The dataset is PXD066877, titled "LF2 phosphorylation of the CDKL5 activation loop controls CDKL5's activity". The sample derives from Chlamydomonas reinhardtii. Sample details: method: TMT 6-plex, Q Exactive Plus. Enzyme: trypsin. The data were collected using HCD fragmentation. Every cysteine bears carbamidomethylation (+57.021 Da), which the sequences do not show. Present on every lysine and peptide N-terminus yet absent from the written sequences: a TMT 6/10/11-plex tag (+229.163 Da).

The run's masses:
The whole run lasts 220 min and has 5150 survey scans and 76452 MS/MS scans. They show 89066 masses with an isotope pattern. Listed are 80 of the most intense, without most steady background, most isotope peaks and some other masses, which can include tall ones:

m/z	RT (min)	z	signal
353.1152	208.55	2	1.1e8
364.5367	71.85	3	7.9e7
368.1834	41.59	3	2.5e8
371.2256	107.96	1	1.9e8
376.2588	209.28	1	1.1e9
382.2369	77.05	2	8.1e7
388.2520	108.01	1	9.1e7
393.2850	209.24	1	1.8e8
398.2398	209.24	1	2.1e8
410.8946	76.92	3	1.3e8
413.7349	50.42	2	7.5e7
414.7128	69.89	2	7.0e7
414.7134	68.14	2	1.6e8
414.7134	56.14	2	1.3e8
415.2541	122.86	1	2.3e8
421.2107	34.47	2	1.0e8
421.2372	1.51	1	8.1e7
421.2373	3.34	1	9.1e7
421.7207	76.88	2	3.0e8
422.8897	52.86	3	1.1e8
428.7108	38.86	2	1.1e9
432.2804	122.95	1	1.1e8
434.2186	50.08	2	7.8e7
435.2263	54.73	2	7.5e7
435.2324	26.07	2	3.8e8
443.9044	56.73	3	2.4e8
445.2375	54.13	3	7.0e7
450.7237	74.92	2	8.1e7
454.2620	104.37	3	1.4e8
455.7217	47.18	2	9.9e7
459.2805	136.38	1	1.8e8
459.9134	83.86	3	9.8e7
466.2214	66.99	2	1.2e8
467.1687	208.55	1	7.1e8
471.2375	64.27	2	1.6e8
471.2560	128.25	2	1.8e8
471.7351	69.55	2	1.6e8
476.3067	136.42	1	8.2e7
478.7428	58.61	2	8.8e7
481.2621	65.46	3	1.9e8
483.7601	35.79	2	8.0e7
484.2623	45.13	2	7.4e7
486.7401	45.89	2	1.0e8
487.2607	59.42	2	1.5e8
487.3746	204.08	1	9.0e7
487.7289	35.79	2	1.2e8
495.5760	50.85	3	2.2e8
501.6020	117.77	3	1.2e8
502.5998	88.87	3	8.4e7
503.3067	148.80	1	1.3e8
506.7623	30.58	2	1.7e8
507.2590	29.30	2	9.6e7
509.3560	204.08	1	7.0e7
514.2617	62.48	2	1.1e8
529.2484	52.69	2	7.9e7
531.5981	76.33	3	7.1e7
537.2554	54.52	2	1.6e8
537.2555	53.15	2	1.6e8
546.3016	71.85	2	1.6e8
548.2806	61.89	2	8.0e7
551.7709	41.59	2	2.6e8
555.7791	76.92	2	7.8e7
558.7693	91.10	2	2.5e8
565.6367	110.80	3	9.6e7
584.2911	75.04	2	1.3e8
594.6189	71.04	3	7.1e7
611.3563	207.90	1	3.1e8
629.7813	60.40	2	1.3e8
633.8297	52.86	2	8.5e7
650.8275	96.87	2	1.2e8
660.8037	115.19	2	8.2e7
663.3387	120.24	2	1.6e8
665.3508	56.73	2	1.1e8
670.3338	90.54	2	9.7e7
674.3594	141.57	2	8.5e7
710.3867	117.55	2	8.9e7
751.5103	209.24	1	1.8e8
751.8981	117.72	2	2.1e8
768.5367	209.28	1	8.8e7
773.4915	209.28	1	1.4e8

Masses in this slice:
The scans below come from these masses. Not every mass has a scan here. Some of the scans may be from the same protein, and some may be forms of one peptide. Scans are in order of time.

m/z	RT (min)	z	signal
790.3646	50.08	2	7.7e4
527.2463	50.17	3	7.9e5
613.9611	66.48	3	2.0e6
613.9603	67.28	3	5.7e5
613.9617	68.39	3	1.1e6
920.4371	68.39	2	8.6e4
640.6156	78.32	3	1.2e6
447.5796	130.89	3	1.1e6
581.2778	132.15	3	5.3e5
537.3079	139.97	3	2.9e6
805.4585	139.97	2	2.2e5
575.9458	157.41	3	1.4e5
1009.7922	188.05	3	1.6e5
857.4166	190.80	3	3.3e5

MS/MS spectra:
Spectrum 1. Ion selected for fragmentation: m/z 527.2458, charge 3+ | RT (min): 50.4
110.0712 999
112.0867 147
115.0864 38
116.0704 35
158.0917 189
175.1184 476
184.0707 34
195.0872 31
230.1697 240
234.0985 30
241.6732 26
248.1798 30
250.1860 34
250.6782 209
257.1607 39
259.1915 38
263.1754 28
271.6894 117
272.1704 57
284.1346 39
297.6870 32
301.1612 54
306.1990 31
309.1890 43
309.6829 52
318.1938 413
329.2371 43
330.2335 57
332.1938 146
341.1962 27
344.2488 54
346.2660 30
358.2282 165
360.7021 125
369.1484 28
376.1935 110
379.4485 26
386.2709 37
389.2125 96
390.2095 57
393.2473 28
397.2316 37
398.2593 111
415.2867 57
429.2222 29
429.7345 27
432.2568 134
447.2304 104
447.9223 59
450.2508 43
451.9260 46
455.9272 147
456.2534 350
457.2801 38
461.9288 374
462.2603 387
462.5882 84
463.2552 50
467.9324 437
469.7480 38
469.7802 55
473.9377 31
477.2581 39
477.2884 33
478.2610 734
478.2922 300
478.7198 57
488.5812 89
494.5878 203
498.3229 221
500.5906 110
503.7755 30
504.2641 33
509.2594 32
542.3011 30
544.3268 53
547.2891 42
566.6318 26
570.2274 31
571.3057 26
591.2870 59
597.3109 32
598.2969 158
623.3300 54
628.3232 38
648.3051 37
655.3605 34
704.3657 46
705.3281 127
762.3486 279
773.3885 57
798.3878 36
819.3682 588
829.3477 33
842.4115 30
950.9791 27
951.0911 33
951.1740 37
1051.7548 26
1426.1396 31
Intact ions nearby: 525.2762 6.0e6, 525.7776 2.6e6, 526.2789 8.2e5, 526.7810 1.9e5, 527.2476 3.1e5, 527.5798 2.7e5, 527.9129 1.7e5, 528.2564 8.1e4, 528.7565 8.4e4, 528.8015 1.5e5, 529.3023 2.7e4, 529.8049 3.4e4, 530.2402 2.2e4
Candidate peptides: {"VS[Phospho]QHGGGGGSAGSGR": 0.99}
From: Uncharacterized protein (CHLRE_15g636600v5, A0A2K3CWI5)
Interpreted peaks: 110.0712 imm(H) | 819.3682 y11 | 175.1184 y1 | 762.3486 y10 | 230.1697 intact tag | 494.5878 precursor-H3PO4+++ | 158.0917 y1-NH3 | 112.0867 imm(R-NH3) | 332.1938 b4-H3PO4++ | 705.3281 y9 | 360.7021 b5-H3PO4++ | 398.2593 b2-H3PO4 | 376.1935 y4 | 447.2304 y5 | 389.2125 b6-H3PO4++ | 591.2870 y7 | 478.7198 y12++ | 301.1612 y3-H2O | 329.2371 b1 | 648.3051 y8 | 429.2222 y5-H2O

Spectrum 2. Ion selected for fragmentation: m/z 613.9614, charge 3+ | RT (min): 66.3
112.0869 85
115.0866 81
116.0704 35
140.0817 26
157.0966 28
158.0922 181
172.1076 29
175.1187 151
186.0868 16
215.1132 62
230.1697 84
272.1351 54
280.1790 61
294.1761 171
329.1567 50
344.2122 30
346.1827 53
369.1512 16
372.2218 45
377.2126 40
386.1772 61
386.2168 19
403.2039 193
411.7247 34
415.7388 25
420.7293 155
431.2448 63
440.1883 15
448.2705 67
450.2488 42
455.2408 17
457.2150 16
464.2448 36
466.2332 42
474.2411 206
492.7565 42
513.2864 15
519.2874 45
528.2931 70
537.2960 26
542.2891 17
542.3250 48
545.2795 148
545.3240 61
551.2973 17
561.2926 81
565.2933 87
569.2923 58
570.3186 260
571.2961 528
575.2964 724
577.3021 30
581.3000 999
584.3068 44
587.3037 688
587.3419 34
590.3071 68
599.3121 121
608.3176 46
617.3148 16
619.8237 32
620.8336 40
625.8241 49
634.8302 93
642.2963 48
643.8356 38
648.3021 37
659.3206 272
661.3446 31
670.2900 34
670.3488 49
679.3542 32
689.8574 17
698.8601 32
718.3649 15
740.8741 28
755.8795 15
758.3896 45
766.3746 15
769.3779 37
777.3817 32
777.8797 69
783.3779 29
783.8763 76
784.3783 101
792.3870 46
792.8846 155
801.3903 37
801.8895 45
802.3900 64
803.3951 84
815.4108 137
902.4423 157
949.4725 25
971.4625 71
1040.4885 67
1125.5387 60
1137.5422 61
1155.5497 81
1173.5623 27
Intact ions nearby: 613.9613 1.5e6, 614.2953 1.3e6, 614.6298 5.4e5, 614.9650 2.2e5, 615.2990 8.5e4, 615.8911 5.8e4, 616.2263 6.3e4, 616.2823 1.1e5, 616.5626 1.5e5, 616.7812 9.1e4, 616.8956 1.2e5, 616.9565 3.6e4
Candidate peptides: {"GGSRPSS[Phospho]SGVNAAGGGGR": 0.70, "GGSRPS[Phospho]SSGVNAAGGGGR": 0.30}
The peaks do not settle the modification site.
From: Uncharacterized protein (CHLRE_15g636600v5, A0A2K3CWI5)
Interpreted peaks (top candidate): 581.3000 precursor-H3PO4+++ | 659.3206 y8 | 570.3186 b4-NH3 | 474.2411 y6 | 403.2039 y5 | 158.0922 y1-NH3 | 294.1761 b4++ | 902.4423 y11 | 420.7293 b7-H3PO4++ | 175.1187 y1 | 545.2795 y7 | 815.4108 y10 | 599.3121 b11-H3PO4++ | 634.8302 b12-H3PO4++ | 112.0869 imm(R-NH3) | 230.1697 intact tag | 1155.5497 y14-H3PO4 | 971.4625 y12-H3PO4 | 431.2448 b3 | 215.1132 y2-NH3 | 386.1772 y5-NH3 | 272.1351 y3-NH3 | 346.1827 y4 | 329.1567 y4-NH3 | 670.3488 b13-H3PO4++ | 642.2963 y8-NH3 | 758.3896 y9 | 492.7565 b9-H3PO4++ | 377.2126 b6-H2O++ | 648.3021 b11++ | 464.2448 b8-H3PO4++ | 587.3419 b4 | 698.8601 b14-H3PO4++ | 344.2122 b2 | 157.0966 internal GV | 386.2168 b6++ | 542.2891 b10-H3PO4++ | 186.0868 internal NA | 457.2150 y6-NH3 | 755.8795 b16-H3PO4++

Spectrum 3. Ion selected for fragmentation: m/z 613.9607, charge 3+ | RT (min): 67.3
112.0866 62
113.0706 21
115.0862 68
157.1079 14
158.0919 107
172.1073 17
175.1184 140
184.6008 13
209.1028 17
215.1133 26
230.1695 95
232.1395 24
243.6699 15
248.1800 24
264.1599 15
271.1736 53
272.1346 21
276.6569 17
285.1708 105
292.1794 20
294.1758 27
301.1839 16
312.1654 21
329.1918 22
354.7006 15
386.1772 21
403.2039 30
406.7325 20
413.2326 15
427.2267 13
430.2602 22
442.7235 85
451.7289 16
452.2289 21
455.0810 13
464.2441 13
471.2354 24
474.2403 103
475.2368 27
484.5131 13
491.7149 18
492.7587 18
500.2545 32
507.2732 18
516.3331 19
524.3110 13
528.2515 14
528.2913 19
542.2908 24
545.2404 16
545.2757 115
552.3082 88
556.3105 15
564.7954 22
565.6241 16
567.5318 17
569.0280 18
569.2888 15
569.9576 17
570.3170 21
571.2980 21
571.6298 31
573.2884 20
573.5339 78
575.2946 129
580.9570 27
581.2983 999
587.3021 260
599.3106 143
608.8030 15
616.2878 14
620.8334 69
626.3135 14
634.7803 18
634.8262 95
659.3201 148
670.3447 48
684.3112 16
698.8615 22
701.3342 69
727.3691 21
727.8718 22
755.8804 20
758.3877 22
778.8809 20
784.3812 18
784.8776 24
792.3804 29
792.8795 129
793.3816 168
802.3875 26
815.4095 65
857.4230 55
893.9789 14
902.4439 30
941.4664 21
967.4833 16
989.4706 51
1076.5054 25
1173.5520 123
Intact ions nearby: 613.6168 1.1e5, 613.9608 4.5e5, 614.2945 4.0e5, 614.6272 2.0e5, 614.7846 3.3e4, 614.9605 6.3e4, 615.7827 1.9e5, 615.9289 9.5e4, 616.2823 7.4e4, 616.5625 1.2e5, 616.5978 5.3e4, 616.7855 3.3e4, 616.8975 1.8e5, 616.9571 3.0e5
Candidate peptides: {"GGS[Phospho]RPSSSGVNAAGGGGR": 0.95}
From: Uncharacterized protein (CHLRE_15g636600v5, A0A2K3CWI5)
Interpreted peaks: 581.2983 precursor-H3PO4+++ | 659.3201 y8 | 599.3106 b11-H3PO4++ | 175.1184 y1 | 1173.5520 y14 | 545.2757 y7 | 158.0919 y1-NH3 | 285.1708 b4-H3PO4++ | 474.2403 y6 | 634.8262 b12-H3PO4++ | 230.1695 intact tag | 442.7235 y11-H2O++ | 815.4095 y10 | 112.0866 imm(R-NH3) | 989.4706 y12 | 670.3447 b13-H3PO4++ | 403.2039 y5 | 902.4439 y11 | 215.1133 y2-NH3 | 1076.5054 y13 | 232.1395 y2 | 542.2908 b10-H3PO4++ | 727.8718 b15-H3PO4++ isotope | 698.8615 b14-H3PO4++ | 758.3877 y9 | 386.1772 y5-NH3 | 272.1346 y3-NH3 | 727.3691 b15-H3PO4++ | 755.8804 b16-H3PO4++ | 492.7587 b9-H3PO4++ | 451.7289 y11++ | 413.2326 b3-H3PO4 | 528.2515 y7-NH3 | 157.1079 y1-H2O | 464.2441 b8-H3PO4++

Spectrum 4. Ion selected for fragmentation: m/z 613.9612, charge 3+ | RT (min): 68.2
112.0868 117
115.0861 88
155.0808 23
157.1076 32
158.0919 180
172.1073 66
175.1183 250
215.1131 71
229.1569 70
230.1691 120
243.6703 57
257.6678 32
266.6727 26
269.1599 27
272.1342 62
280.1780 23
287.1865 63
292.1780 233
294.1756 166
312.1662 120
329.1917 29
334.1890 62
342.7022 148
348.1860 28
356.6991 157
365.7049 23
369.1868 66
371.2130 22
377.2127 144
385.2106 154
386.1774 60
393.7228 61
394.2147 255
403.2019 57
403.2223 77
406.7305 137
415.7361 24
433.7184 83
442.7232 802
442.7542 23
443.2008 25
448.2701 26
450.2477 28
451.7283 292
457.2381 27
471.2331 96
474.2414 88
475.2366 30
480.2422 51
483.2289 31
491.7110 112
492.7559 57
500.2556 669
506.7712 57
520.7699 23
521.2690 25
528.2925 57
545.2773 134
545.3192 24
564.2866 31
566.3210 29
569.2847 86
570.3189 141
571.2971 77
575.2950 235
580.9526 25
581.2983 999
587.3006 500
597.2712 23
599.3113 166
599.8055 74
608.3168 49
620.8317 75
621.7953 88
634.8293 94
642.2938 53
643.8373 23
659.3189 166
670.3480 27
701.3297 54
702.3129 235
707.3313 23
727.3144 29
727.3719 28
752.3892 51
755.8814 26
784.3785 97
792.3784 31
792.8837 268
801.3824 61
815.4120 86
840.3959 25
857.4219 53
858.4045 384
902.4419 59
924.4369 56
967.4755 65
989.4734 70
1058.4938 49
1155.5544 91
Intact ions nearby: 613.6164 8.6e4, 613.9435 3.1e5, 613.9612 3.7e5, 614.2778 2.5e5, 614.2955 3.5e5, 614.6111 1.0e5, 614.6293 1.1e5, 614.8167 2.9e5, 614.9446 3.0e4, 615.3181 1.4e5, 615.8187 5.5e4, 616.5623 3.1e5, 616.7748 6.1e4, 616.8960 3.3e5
Same precursor as scan 3. A modification may sit on another residue here, which would move the fragments between the two sites. The peaks in common include that scan's y5, y6, y7, y8, y10, y11, y11++ and y12.
Candidate peptides: {"GGSRPS[Phospho]SSGVNAAGGGGR": 0.98}
From: Uncharacterized protein (CHLRE_15g636600v5, A0A2K3CWI5)
Interpreted peaks: 581.2983 precursor-H3PO4+++ | 442.7232 y11-H2O++ | 451.7283 y11++ | 175.1183 y1 | 158.0919 y1-NH3 | 659.3189 y8 | 294.1756 b4++ | 599.3113 b11-H3PO4++ | 342.7022 b5++ | 377.2127 b6-H3PO4++ | 570.3189 b4-NH3 | 545.2773 y7 | 230.1691 intact tag | 112.0868 imm(R-NH3) | 634.8293 b12-H3PO4++ | 1155.5544 y14-H3PO4 | 474.2414 y6 | 815.4120 y10 | 215.1131 y2-NH3 | 989.4734 y12 | 272.1342 y3-NH3 | 334.1890 b5-NH3++ | 386.1774 y5-NH3 | 902.4419 y11 | 403.2019 y5 | 492.7559 b9-H3PO4++ | 642.2938 y8-NH3 | 1058.4938 y13-H3PO4 | 157.1076 y1-H2O | 727.3719 b15-H3PO4++ | 670.3480 b13-H3PO4++ | 755.8814 b16-H3PO4++

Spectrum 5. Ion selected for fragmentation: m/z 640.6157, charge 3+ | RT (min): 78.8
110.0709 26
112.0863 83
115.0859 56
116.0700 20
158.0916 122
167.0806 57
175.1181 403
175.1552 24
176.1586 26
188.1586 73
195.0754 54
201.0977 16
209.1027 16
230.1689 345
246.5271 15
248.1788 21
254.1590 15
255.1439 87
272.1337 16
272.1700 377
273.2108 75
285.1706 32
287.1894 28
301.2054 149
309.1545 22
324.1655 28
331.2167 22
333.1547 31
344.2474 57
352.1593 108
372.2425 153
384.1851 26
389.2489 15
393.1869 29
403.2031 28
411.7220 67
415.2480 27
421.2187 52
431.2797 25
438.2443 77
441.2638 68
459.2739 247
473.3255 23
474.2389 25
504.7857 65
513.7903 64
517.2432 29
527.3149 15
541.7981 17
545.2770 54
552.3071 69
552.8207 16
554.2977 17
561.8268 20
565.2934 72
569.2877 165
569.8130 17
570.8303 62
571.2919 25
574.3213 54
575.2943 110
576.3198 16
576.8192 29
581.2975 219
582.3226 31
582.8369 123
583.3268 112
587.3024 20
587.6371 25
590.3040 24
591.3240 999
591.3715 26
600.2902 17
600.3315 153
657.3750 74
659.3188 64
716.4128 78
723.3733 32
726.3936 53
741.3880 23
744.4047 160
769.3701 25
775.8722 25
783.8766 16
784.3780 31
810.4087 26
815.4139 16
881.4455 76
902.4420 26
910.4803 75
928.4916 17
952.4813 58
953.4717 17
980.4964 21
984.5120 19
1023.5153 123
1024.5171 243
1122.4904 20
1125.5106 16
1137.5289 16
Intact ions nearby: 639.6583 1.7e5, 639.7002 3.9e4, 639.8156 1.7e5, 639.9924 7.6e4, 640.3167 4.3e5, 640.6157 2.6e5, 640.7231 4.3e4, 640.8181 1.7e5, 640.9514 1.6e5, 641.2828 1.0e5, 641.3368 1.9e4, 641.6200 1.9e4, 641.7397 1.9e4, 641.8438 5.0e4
Candidate peptides: {"GGS[Phospho]RPSS[Phospho]SGVNAAGGGGR": 0.50, "GGS[Phospho]RPS[Phospho]SSGVNAAGGGGR": 0.25, "GGS[Phospho]RPSSS[Phospho]GVNAAGGGGR": 0.10, "GGSRPS[Phospho]S[Phospho]SGVNAAGGGGR": 0.05}
The peaks do not settle the modification site.
From: Uncharacterized protein (CHLRE_15g636600v5, A0A2K3CWI5)
Interpreted peaks (top candidate): 175.1181 y1 | 230.1689 intact tag | 158.0916 y1-NH3 | 112.0863 imm(R-NH3) | 659.3188 y8 | 545.2770 y7 | 285.1706 b4-H3PO4++ | 403.2031 y5 | 287.1894 b1 | 902.4420 y11 | 474.2389 y6 | 815.4139 y10 | 272.1337 y3-NH3

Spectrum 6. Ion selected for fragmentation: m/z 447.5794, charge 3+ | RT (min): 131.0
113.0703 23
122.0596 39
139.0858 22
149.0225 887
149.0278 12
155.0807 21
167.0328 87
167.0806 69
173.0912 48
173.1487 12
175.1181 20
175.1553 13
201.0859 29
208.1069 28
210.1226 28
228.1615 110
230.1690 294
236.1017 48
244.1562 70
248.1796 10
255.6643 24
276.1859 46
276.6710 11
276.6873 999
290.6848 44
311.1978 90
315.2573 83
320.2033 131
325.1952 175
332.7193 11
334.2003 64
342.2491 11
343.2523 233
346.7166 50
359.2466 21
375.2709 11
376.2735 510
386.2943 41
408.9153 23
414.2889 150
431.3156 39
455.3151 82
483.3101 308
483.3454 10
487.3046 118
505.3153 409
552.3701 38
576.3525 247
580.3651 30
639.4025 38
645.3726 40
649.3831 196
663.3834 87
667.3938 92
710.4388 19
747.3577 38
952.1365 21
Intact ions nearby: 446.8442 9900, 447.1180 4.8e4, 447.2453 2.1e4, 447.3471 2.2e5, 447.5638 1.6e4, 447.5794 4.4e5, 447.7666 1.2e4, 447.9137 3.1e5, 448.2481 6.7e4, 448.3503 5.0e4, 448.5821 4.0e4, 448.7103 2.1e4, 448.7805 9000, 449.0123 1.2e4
Candidate peptides: {"LAS[Phospho]PSAEK": 0.99}
From: Uncharacterized protein (CHLRE_15g636600v5, A0A2K3CWI5)
Interpreted peaks: 376.2735 y1 | 505.3153 y2 | 483.3101 b3-H3PO4 | 230.1690 intact tag | 576.3525 y3 | 343.2523 b1 | 414.2889 b2 | 487.3046 y2-H2O | 667.3938 b5-H3PO4 | 663.3834 y4 | 315.2573 a1 | 244.1562 y2-H2O++ | 386.2943 a2 | 645.3726 y4-H2O | 747.3577 b5-H2O | 580.3651 b4-H3PO4 | 359.2466 y1-NH3

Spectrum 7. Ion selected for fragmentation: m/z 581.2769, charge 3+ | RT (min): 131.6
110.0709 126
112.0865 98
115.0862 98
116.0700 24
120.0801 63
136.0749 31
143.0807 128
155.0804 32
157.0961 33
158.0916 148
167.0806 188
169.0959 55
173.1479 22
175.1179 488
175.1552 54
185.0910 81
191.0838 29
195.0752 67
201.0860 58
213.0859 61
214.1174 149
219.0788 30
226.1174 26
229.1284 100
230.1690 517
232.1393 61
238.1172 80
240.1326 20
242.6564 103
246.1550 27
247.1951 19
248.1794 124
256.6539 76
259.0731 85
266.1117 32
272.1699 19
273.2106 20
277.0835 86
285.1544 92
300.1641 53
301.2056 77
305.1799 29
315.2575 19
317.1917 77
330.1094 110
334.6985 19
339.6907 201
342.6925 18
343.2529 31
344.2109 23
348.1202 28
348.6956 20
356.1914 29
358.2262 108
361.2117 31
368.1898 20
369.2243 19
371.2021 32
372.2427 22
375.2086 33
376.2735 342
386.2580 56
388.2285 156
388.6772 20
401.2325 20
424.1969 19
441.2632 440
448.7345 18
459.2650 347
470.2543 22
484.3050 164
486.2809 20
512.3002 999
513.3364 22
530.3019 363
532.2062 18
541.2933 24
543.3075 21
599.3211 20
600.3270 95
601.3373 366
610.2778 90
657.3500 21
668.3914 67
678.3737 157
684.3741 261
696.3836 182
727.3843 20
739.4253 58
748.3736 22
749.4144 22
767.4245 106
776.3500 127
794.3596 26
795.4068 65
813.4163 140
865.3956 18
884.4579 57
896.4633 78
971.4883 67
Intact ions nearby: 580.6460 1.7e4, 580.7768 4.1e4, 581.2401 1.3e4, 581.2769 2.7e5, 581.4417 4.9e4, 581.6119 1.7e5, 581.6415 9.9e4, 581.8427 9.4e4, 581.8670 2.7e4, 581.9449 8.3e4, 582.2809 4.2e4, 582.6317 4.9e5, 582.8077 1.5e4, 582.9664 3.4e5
Candidate peptides: {"AGT[Phospho]APSAEM[Oxidation]AAAAAAR": 0.99}
From: Uncharacterized protein (CHLRE_15g636600v5, A0A2K3CWI5)
Interpreted peaks: 512.3002 b4-H3PO4 | 230.1690 intact tag | 175.1179 y1 | 441.2632 b3-H3PO4 | 601.3373 y7 | 530.3019 y6 | 459.2650 y5 | 684.3741 y8-CH4SO | 167.0806 internal PS-H2O | 696.3836 b6-H3PO4 | 388.2285 y4 | 214.1174 internal AAA | 158.0916 y1-NH3 | 813.4163 y9-CH4SO | 143.0807 internal AA | 776.3500 b6-H2O | 330.1094 internal AEM[Oxidation]-H2O | 358.2262 b2 | 767.4245 b7-H3PO4 | 229.1284 y2-NH3 | 115.0862 internal AA-CO | 112.0865 imm(R-NH3) | 285.1544 internal AAAA | 610.2778 b4 | 277.0835 internal EM[Oxidation] | 259.0731 internal EM[Oxidation]-H2O | 185.0910 internal PS | 896.4633 b8-H3PO4 | 317.1917 y3 | 301.2056 b1 | 971.4883 y11-CH4SO | 201.0860 internal AE | 884.4579 y10-CH4SO | 169.0959 internal AP | 300.1641 y3-NH3 | 157.0961 internal PS-CO | 371.2021 y4-NH3 | 219.0788 internal M[Oxidation]A | 191.0838 internal M[Oxidation]A-CO | 348.1202 internal AEM[Oxidation] | 246.1550 y2 | 794.3596 b6 | 748.3736 y8 | 273.2106 a1 | 532.2062 internal PSAEM[Oxidation] | 865.3956 b7

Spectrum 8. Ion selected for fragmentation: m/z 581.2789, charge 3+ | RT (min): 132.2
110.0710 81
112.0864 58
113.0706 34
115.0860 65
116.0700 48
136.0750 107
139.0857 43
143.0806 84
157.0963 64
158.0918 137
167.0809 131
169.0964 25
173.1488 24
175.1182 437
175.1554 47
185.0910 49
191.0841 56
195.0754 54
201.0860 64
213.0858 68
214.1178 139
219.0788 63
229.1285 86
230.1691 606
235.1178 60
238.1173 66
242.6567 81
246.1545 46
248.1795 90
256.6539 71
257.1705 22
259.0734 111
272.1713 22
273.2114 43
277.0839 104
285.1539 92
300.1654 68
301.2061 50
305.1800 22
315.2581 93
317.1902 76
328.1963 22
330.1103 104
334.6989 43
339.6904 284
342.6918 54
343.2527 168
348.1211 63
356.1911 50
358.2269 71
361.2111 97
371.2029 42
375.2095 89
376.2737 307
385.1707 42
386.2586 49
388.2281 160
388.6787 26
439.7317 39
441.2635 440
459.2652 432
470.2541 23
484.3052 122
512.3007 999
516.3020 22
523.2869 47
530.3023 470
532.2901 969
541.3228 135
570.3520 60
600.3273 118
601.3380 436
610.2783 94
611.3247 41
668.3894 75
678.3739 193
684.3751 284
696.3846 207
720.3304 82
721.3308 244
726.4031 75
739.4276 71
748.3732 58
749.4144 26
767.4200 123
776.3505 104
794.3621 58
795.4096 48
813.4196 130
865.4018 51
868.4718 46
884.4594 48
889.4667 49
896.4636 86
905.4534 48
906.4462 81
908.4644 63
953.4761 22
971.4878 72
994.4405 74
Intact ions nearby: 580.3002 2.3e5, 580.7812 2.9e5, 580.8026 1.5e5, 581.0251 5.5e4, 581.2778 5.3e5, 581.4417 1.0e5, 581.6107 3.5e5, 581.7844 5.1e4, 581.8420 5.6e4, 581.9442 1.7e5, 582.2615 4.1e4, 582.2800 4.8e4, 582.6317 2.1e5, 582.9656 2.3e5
Same precursor as scan 7. Recurring here: scan 7's y1, y2, y3, y4, y5, y6, y7 and y8.
Candidate peptides: {"AGT[Phospho]APSAEM[Oxidation]AAAAAAR": 0.99}
From: Uncharacterized protein (CHLRE_15g636600v5, A0A2K3CWI5)
Interpreted peaks: 512.3007 b4-H3PO4 | 230.1691 intact tag | 530.3023 y6 | 441.2635 b3-H3PO4 | 175.1182 y1 | 601.3380 y7 | 459.2652 y5 | 684.3751 y8-CH4SO | 696.3846 b6-H3PO4 | 388.2281 y4 | 214.1178 internal AAA | 158.0918 y1-NH3 | 813.4196 y9-CH4SO | 767.4200 b7-H3PO4 | 330.1103 internal AEM[Oxidation]-H2O | 776.3505 b6-H2O | 610.2783 b4 | 285.1539 internal AAAA | 896.4636 b8-H3PO4 | 229.1285 y2-NH3 | 317.1902 y3 | 994.4405 b8 | 971.4878 y11-CH4SO | 358.2269 b2 | 300.1654 y3-NH3 | 348.1211 internal AEM[Oxidation] | 112.0864 imm(R-NH3) | 794.3621 b6 | 748.3732 y8 | 865.4018 b7 | 301.2061 b1 | 884.4594 y10-CH4SO | 246.1545 y2 | 273.2114 a1 | 371.2029 y4-NH3 | 385.1707 internal PSAE

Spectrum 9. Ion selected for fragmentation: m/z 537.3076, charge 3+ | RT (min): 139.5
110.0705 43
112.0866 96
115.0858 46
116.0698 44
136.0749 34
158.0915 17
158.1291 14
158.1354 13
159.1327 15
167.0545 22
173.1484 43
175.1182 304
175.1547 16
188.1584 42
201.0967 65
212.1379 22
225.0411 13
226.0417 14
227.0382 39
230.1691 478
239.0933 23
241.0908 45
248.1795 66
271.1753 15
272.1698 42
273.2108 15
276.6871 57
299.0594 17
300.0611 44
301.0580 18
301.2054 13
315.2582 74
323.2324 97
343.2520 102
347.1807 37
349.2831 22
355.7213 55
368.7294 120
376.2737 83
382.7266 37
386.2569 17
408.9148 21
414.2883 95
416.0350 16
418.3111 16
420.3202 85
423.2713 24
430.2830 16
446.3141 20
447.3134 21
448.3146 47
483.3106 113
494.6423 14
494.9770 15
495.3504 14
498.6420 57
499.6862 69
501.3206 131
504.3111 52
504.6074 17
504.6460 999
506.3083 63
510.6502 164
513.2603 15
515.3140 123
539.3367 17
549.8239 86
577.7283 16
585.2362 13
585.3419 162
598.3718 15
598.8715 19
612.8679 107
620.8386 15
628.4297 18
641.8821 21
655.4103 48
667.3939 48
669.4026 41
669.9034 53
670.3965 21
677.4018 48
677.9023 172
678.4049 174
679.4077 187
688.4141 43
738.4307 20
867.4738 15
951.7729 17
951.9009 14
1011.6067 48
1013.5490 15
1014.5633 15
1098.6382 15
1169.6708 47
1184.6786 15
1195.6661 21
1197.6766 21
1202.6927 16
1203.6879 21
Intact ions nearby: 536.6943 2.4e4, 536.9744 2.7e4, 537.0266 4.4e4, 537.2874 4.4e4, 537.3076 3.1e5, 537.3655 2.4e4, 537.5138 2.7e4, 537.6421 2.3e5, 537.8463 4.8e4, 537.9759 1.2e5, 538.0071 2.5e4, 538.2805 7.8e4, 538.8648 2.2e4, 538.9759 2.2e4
Candidate peptides: {"LASPS[Phospho]AEKLR": 0.98}
From: Uncharacterized protein (CHLRE_15g636600v5, A0A2K3CWI5)
Interpreted peaks: 504.6460 precursor-H3PO4+++ | 230.1691 intact tag | 175.1182 y1 | 585.3419 y9-H3PO4++ | 501.3206 b3 | 483.3106 b3-H2O | 612.8679 b8-H3PO4++ | 343.2520 b1 | 323.2324 y3++ | 112.0866 imm(R-NH3) | 414.2883 b2 | 549.8239 y8-H3PO4++ | 315.2582 a1 | 506.3083 y7-H3PO4++ | 669.9034 b9-H3PO4++ isotope | 1011.6067 y7-H3PO4 | 667.3939 b5-H3PO4 | 1169.6708 y9-H3PO4 | 669.4026 b9-H3PO4++ | 423.2713 y5++ | 738.4307 b6-H3PO4 | 628.4297 y3-NH3 | 158.0915 y1-NH3 | 271.1753 y2-NH3 | 598.3718 b4 | 1098.6382 y8-H3PO4 | 867.4738 b7-H3PO4

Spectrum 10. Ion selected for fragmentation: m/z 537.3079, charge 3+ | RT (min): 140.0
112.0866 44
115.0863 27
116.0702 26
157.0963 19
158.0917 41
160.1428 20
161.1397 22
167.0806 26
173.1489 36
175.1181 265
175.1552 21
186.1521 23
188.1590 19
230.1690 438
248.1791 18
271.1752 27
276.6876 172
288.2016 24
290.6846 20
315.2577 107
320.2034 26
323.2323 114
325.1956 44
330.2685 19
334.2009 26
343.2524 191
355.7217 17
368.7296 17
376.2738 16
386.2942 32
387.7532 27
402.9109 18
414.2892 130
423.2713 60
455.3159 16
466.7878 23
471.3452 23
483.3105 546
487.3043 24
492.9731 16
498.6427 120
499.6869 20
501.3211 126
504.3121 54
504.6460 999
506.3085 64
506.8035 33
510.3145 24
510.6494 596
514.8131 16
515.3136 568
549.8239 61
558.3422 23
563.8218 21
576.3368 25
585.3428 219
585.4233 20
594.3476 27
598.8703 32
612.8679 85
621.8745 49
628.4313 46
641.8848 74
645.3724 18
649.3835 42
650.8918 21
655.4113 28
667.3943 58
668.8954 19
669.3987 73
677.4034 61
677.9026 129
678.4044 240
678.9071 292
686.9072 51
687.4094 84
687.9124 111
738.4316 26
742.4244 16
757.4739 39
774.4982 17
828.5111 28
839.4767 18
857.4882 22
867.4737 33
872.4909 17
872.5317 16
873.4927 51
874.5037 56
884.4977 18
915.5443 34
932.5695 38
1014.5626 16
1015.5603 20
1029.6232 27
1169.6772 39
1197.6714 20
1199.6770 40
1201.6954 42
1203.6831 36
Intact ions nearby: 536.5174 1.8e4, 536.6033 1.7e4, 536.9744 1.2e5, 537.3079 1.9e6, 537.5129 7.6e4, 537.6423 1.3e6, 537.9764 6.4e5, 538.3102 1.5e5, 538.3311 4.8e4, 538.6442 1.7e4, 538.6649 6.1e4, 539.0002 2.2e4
The same precursor as scan 9. A modification may sit on another residue here, which would move the fragments between the two sites. The peaks in common include that scan's b1, b2, y1, y3++ and y5++.
Candidate peptides: {"LAS[Phospho]PSAEKLR": 0.99}
From: Uncharacterized protein (CHLRE_15g636600v5, A0A2K3CWI5)
Interpreted peaks: 504.6460 precursor-H3PO4+++ | 515.3136 y7++ | 483.3105 b3-H3PO4 | 230.1690 intact tag | 175.1181 y1 | 585.3428 y9-H3PO4++ | 343.2524 b1 | 414.2892 b2 | 323.2323 y3++ | 315.2577 a1 | 612.8679 b8-H3PO4++ | 506.3085 y7-H2O++ | 549.8239 y8-H3PO4++ | 423.2713 y5++ | 667.3943 b5-H3PO4 | 628.4313 y3-NH3 | 112.0866 imm(R-NH3) | 158.0917 y1-NH3 | 757.4739 y4-NH3 | 1169.6772 y9-H3PO4 | 932.5695 y6 | 915.5443 y6-NH3 | 867.4737 b7-H3PO4 | 506.8035 y7-NH3++ | 386.2942 a2 | 828.5111 y5-NH3 | 1029.6232 y7 | 387.7532 y4++ | 271.1752 y2-NH3 | 738.4316 b6-H3PO4 | 288.2016 y2 | 487.3043 internal EK | 466.7878 y6++ | 471.3452 internal KL | 558.3422 internal AEK | 645.3724 internal SAEK | 774.4982 y4 | 742.4244 internal PSAEK

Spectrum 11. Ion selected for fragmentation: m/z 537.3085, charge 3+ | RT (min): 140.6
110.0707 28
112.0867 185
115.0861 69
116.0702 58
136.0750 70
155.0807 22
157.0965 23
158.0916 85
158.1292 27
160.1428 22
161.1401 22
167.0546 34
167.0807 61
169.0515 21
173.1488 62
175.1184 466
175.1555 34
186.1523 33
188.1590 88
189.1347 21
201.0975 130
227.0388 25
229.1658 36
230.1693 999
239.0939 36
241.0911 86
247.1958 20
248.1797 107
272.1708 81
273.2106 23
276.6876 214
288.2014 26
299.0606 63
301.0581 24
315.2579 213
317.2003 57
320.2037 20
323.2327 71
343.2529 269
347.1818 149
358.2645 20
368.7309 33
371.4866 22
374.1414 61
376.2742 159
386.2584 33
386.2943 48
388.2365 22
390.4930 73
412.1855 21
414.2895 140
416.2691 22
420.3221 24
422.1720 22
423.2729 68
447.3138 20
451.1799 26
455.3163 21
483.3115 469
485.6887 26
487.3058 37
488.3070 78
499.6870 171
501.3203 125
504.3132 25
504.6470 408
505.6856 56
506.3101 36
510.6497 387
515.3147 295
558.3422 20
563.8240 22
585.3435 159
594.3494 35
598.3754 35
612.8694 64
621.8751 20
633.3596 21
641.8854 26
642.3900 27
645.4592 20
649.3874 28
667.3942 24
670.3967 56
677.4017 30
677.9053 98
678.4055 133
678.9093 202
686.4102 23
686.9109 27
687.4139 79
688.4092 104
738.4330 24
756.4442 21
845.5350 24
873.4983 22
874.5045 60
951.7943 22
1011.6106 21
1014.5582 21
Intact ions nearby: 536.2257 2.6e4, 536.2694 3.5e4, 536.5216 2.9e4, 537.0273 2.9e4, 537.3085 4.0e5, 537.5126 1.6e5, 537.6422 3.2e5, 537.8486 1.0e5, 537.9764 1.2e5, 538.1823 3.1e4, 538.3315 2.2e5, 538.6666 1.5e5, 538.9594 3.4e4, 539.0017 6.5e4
Same precursor as scan 10. A modification may sit on another residue here, which would move the fragments between the two sites. Recurring here: that scan's b1, b2, y1, y2, y3++ and y5++.
Candidate peptides: {"LASPS[Phospho]AEKLR": 0.80, "LAS[Phospho]PSAEKLR": 0.20}
The peaks do not settle the modification site.
From: Uncharacterized protein (CHLRE_15g636600v5, A0A2K3CWI5)
Interpreted peaks (top candidate): 230.1693 intact tag | 483.3115 b3-H2O | 175.1184 y1 | 504.6470 precursor-H3PO4+++ | 343.2529 b1 | 315.2579 a1 | 112.0867 imm(R-NH3) | 585.3435 y9-H3PO4++ | 414.2895 b2 | 501.3203 b3 | 158.0916 y1-NH3 | 323.2327 y3++ | 423.2729 y5++ | 612.8694 b8-H3PO4++ | 386.2943 a2 | 506.3101 y7-H3PO4++ | 598.3754 b4 | 288.2014 y2 | 667.3942 b5-H3PO4 | 738.4330 b6-H3PO4 | 845.5350 y5 | 1011.6106 y7-H3PO4 | 558.3422 internal AEK | 645.4592 y3

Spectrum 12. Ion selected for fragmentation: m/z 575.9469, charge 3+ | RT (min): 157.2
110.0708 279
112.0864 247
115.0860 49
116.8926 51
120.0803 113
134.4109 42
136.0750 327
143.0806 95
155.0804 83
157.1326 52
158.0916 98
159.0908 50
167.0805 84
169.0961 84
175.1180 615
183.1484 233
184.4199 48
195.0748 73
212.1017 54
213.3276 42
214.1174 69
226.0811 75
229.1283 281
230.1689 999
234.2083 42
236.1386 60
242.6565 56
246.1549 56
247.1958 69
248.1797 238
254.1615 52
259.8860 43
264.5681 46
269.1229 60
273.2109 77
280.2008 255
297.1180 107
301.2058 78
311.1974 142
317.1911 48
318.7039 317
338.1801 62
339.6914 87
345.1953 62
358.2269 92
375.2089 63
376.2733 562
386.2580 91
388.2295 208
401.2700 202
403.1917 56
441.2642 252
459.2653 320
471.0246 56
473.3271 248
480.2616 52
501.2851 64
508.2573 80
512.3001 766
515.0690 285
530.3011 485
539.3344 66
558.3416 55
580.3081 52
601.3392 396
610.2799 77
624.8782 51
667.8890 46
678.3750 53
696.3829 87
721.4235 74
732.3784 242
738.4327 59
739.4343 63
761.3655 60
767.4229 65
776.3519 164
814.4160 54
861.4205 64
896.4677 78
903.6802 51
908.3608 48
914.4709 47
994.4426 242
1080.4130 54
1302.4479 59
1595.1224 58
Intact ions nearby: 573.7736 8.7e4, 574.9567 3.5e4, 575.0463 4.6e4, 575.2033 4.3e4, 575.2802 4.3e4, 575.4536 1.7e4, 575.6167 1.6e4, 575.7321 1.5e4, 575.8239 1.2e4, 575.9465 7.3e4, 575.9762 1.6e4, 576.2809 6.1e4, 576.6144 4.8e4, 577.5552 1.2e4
Relative to scan 7, this peptide measures about 15.99 Da lighter. Shared peaks include that scan's b4, y1, y2, y3, y4, y5, y6 and y7. Shifted by that mass: scan 7's y8 to 732.3784.
Candidate peptides: {"AGT[Phospho]APSAEMAAAAAAR": 0.99}
From: Uncharacterized protein (CHLRE_15g636600v5, A0A2K3CWI5)
Interpreted peaks: 230.1689 intact tag | 512.3001 b4-H3PO4 | 175.1180 y1 | 530.3011 y6 | 601.3392 y7 | 459.2653 y5 | 229.1283 y2-NH3 | 441.2642 b3-H3PO4 | 112.0864 imm(R-NH3) | 994.4426 b8 | 732.3784 y8 | 388.2295 y4 | 776.3519 b6-H2O | 158.0916 y1-NH3 | 358.2269 b2 | 696.3829 b6-H3PO4 | 301.2058 b1 | 896.4677 b8-H3PO4 | 273.2109 a1 | 610.2799 b4 | 214.1174 internal AAA | 767.4229 b7-H3PO4 | 861.4205 y9 | 246.1549 y2 | 317.1911 y3

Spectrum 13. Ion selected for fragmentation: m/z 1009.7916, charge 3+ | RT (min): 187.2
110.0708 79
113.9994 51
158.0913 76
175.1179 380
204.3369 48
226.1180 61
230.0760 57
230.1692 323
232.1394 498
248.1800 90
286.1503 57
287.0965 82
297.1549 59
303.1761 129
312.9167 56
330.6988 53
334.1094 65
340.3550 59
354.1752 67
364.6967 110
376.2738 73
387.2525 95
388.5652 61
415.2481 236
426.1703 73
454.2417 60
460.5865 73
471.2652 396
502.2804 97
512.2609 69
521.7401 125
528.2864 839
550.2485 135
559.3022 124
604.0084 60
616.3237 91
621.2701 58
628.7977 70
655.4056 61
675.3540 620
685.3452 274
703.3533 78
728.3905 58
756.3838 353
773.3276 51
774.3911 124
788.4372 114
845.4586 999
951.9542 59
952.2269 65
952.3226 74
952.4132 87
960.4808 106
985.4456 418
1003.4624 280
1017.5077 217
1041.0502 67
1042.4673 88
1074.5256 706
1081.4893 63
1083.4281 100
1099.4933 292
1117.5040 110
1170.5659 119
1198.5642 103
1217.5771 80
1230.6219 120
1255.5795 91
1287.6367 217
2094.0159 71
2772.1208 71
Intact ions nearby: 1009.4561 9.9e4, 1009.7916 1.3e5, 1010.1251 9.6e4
Candidate peptides: {"GGASGGSAGGDGGVGGGGGS[Phospho]AGGVGGN[Deamidated]GLFGPAAGR selected as M+1": 0.90}
From: Uncharacterized protein (CHLRE_15g636600v5, A0A2K3CWI5)
Interpreted peaks: 845.4586 y9 | 528.2864 y6 | 1074.5256 y12 | 675.3540 y7 | 232.1394 y2 | 985.4456 b11-H2O | 471.2652 y5 | 175.1179 y1 | 756.3838 b8-H2O | 230.1692 intact tag | 1099.4933 b13-H2O | 1003.4624 b11 | 685.3452 b7-H2O | 415.2481 b3 | 1287.6367 y15 | 1017.5077 y11 | 303.1761 y3 | 559.3022 b5 | 774.3911 b8 | 1230.6219 y14 | 788.4372 y8 | 1117.5040 b13 | 960.4808 y10 | 1198.5642 b14-H2O | 502.2804 b4 | 387.2525 a3 | 616.3237 b6 | 1255.5795 b15-H2O | 1042.4673 b12-H2O | 287.0965 internal GGDG | 703.3533 b7 | 158.0913 y1-NH3 | 226.1180 internal GPA | 454.2417 y5-NH3 | 297.1549 internal GPAA | 286.1503 y3-NH3 | 230.0760 internal GGD

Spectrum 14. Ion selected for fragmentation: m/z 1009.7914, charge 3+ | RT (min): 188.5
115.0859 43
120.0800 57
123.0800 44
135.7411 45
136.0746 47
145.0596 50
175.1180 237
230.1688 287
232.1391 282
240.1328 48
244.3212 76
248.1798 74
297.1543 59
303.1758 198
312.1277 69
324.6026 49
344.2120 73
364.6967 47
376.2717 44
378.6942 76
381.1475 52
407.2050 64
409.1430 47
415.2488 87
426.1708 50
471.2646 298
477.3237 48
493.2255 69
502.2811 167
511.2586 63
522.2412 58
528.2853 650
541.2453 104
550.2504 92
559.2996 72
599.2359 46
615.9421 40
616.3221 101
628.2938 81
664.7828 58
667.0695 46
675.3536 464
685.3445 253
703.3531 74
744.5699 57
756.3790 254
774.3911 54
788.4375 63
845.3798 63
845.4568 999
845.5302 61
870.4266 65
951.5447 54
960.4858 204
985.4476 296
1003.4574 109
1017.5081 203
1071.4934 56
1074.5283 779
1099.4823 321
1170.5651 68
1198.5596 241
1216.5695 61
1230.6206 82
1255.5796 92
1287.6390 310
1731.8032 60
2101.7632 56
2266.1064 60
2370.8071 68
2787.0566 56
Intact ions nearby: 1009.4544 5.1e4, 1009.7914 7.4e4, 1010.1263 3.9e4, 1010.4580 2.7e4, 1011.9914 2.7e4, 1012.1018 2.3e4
Candidate peptides: {"GGASGGSAGGDGGVGGGGGS[Phospho]AGGVGGN[Deamidated]GLFGPAAGR selected as M+1": 0.90}
From: Uncharacterized protein (CHLRE_15g636600v5, A0A2K3CWI5)
Interpreted peaks: 845.4568 y9 | 1074.5283 y12 | 528.2853 y6 | 675.3536 y7 | 1099.4823 b13-H2O | 1287.6390 y15 | 471.2646 y5 | 985.4476 b11-H2O | 230.1688 intact tag | 232.1391 y2 | 756.3790 b8-H2O | 685.3445 b7-H2O | 1198.5596 b14-H2O | 175.1180 y1 | 960.4858 y10 | 1017.5081 y11 | 303.1758 y3 | 502.2811 b4 | 1003.4574 b11 | 616.3221 b6 | 1255.5796 b15-H2O | 415.2488 b3 | 1230.6206 y14 | 703.3531 b7 | 344.2120 b2 | 559.2996 b5 | 870.4266 b10-H2O | 788.4375 y8 | 511.2586 y6-NH3 | 1216.5695 b14 | 297.1543 internal GPAA | 120.0800 imm(F) | 774.3911 b8 | 145.0596 internal SG | 240.1328 internal PAA

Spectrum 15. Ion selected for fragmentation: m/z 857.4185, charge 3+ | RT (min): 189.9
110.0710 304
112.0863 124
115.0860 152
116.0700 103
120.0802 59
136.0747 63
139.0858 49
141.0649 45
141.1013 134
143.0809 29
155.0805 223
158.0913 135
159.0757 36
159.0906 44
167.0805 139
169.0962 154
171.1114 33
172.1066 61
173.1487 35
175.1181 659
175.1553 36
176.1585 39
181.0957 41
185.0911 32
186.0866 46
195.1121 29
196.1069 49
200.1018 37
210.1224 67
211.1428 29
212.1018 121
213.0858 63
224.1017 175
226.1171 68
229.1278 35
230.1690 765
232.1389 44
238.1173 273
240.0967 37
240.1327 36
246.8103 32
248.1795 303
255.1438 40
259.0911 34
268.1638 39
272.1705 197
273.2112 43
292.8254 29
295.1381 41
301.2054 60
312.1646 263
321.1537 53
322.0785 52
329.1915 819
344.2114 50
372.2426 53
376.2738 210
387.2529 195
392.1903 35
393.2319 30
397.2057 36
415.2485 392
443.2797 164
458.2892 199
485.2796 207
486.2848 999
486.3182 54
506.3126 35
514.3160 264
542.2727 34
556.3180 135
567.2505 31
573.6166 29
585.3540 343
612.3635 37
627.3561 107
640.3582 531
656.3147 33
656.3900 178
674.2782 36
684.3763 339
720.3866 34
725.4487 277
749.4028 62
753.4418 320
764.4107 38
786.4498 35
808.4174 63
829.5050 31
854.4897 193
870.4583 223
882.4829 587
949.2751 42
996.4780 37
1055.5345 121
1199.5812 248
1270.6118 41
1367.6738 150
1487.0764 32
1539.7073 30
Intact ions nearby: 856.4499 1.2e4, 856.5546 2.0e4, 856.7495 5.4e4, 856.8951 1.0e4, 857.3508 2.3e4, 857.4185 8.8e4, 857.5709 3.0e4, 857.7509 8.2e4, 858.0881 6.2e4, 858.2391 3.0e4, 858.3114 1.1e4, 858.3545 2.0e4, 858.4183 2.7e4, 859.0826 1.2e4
Candidate peptides: {"GGAAPGLEPGS[Phospho]PAGSGQWGAAGVPGR": 0.99}
From: Uncharacterized protein (CHLRE_15g636600v5, A0A2K3CWI5)
Interpreted peaks: 486.2848 b4 | 329.1915 y3 | 230.1690 intact tag | 175.1181 y1 | 882.4829 b8 | 640.3582 b6 | 415.2485 b3 | 684.3763 y8 | 753.4418 b7 | 725.4487 a7 | 312.1646 y3-NH3 | 1199.5812 y13 | 155.0805 internal PG | 870.4583 y9 | 485.2796 y5 | 458.2892 a4 | 387.2529 a3 | 854.4897 a8 | 169.0962 internal AP | 115.0860 internal AA-CO | 1367.6738 y15 | 556.3180 y6 | 158.0913 y1-NH3 | 141.1013 internal AP-CO | 112.0863 imm(R-NH3) | 1055.5345 y11 | 627.3561 y7 | 226.1171 internal APG | 322.0785 internal PGS[Phospho] | 344.2114 b2 | 186.0866 internal GQ | 159.0906 imm(W) | 232.1389 y2 | 1270.6118 y14 | 268.1638 internal PGL | 612.3635 a6 | 200.1018 internal GAA | 240.1327 internal AAP | 397.2057 internal PGLE | 171.1114 internal GL | 143.0809 internal AA

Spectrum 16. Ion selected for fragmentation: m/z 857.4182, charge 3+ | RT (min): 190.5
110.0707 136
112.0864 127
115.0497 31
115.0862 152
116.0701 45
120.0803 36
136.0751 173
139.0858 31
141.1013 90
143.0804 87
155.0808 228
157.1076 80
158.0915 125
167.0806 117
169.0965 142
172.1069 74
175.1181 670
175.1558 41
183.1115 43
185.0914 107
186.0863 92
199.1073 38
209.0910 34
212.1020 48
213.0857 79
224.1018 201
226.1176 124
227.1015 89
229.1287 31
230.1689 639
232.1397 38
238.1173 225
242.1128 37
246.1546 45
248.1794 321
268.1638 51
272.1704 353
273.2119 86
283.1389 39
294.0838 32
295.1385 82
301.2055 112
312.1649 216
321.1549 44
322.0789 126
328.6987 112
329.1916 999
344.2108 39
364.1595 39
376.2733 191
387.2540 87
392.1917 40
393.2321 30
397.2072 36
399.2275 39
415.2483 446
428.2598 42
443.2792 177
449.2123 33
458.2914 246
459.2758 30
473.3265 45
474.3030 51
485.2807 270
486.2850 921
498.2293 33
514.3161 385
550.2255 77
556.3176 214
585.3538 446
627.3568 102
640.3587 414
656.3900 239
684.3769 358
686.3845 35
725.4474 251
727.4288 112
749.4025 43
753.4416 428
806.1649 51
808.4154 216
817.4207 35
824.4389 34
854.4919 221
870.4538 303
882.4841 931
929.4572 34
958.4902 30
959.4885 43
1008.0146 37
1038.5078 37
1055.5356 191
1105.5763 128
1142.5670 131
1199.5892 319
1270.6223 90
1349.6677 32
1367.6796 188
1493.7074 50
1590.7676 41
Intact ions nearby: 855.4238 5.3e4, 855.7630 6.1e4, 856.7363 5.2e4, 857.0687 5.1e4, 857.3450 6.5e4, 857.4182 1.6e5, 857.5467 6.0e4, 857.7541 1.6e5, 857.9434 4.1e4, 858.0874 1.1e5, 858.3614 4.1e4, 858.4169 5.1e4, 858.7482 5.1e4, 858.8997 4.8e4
Same precursor as scan 15. Shared peaks include scan 15's y6, y7, y8, y9, y11, y13, y14 and y15.
Candidate peptides: {"GGAAPGLEPGS[Phospho]PAGSGQWGAAGVPGR": 0.99}
From: Uncharacterized protein (CHLRE_15g636600v5, A0A2K3CWI5)
Interpreted peaks: 329.1916 y3 | 882.4841 b8 | 486.2850 b4 | 175.1181 y1 | 230.1689 intact tag | 415.2483 b3 | 753.4416 b7 | 640.3587 b6 | 684.3769 y8 | 1199.5892 y13 | 870.4538 y9 | 485.2807 y5 | 725.4474 a7 | 458.2914 a4 | 155.0808 internal PG | 854.4919 a8 | 312.1649 y3-NH3 | 556.3176 y6 | 1055.5356 y11 | 1367.6796 y15 | 115.0862 internal AA-CO | 169.0965 internal AP | 1142.5670 y12 | 1105.5763 b11-H3PO4 | 112.0864 imm(R-NH3) | 322.0789 internal PGS[Phospho] | 158.0915 y1-NH3 | 226.1176 internal APG | 627.3568 y7 | 186.0863 internal GQ | 141.1013 internal AP-CO | 1270.6223 y14 | 227.1015 internal EP | 143.0804 internal AA | 387.2540 a3 | 157.1076 y1-H2O | 268.1638 internal PGL | 1493.7074 y17-H3PO4 | 428.2598 y4 | 1590.7676 y18-H3PO4 | 344.2108 b2 | 232.1397 y2 | 199.1073 internal EP-CO | 1038.5078 y11-NH3 | 397.2072 internal PGLE | 209.0910 internal EP-H2O | 498.2293 internal PAGSGQ | 1349.6677 y15-H2O

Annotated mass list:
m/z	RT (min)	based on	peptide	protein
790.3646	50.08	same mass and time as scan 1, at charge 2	VS[Phospho]QHGGGGGSAGSGR	Uncharacterized protein (A0A2K3CWI5)
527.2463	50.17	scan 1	VS[Phospho]QHGGGGGSAGSGR	Uncharacterized protein (A0A2K3CWI5)
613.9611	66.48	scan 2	GGSRPSS[Phospho]SGVNAAGGGGR (site uncertain)	Uncharacterized protein (A0A2K3CWI5)
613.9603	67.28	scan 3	GGS[Phospho]RPSSSGVNAAGGGGR	Uncharacterized protein (A0A2K3CWI5)
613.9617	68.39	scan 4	GGSRPS[Phospho]SSGVNAAGGGGR	Uncharacterized protein (A0A2K3CWI5)
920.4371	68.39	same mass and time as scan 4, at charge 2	GGSRPS[Phospho]SSGVNAAGGGGR	Uncharacterized protein (A0A2K3CWI5)
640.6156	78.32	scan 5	GGS[Phospho]RPSS[Phospho]SGVNAAGGGGR (site uncertain)	Uncharacterized protein (A0A2K3CWI5)
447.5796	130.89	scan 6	LAS[Phospho]PSAEK	Uncharacterized protein (A0A2K3CWI5)
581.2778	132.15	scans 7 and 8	AGT[Phospho]APSAEM[Oxidation]AAAAAAR	Uncharacterized protein (A0A2K3CWI5)
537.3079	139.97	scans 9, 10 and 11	LAS[Phospho]PSAEKLR	Uncharacterized protein (A0A2K3CWI5)
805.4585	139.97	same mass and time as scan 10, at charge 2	LAS[Phospho]PSAEKLR	Uncharacterized protein (A0A2K3CWI5)
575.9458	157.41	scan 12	AGT[Phospho]APSAEMAAAAAAR	Uncharacterized protein (A0A2K3CWI5)
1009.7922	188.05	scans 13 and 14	GGASGGSAGGDGGVGGGGGS[Phospho]AGGVGGN[Deamidated]GLFGPAAGR selected as M+1	Uncharacterized protein (A0A2K3CWI5)
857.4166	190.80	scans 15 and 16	GGAAPGLEPGS[Phospho]PAGSGQWGAAGVPGR	Uncharacterized protein (A0A2K3CWI5)

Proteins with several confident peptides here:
- Scans 1, 2, 3, 4, 5, 6, 7, 8, 9, 10, 11, 12, 13, 14, 15 and 16: 7 peptides of Uncharacterized protein (CHLRE_15g636600v5, A0A2K3CWI5). These scans cover residues 349-366, 419-434, 460-469, 559-573, 584-619 and 788-813 of its 2652 residues.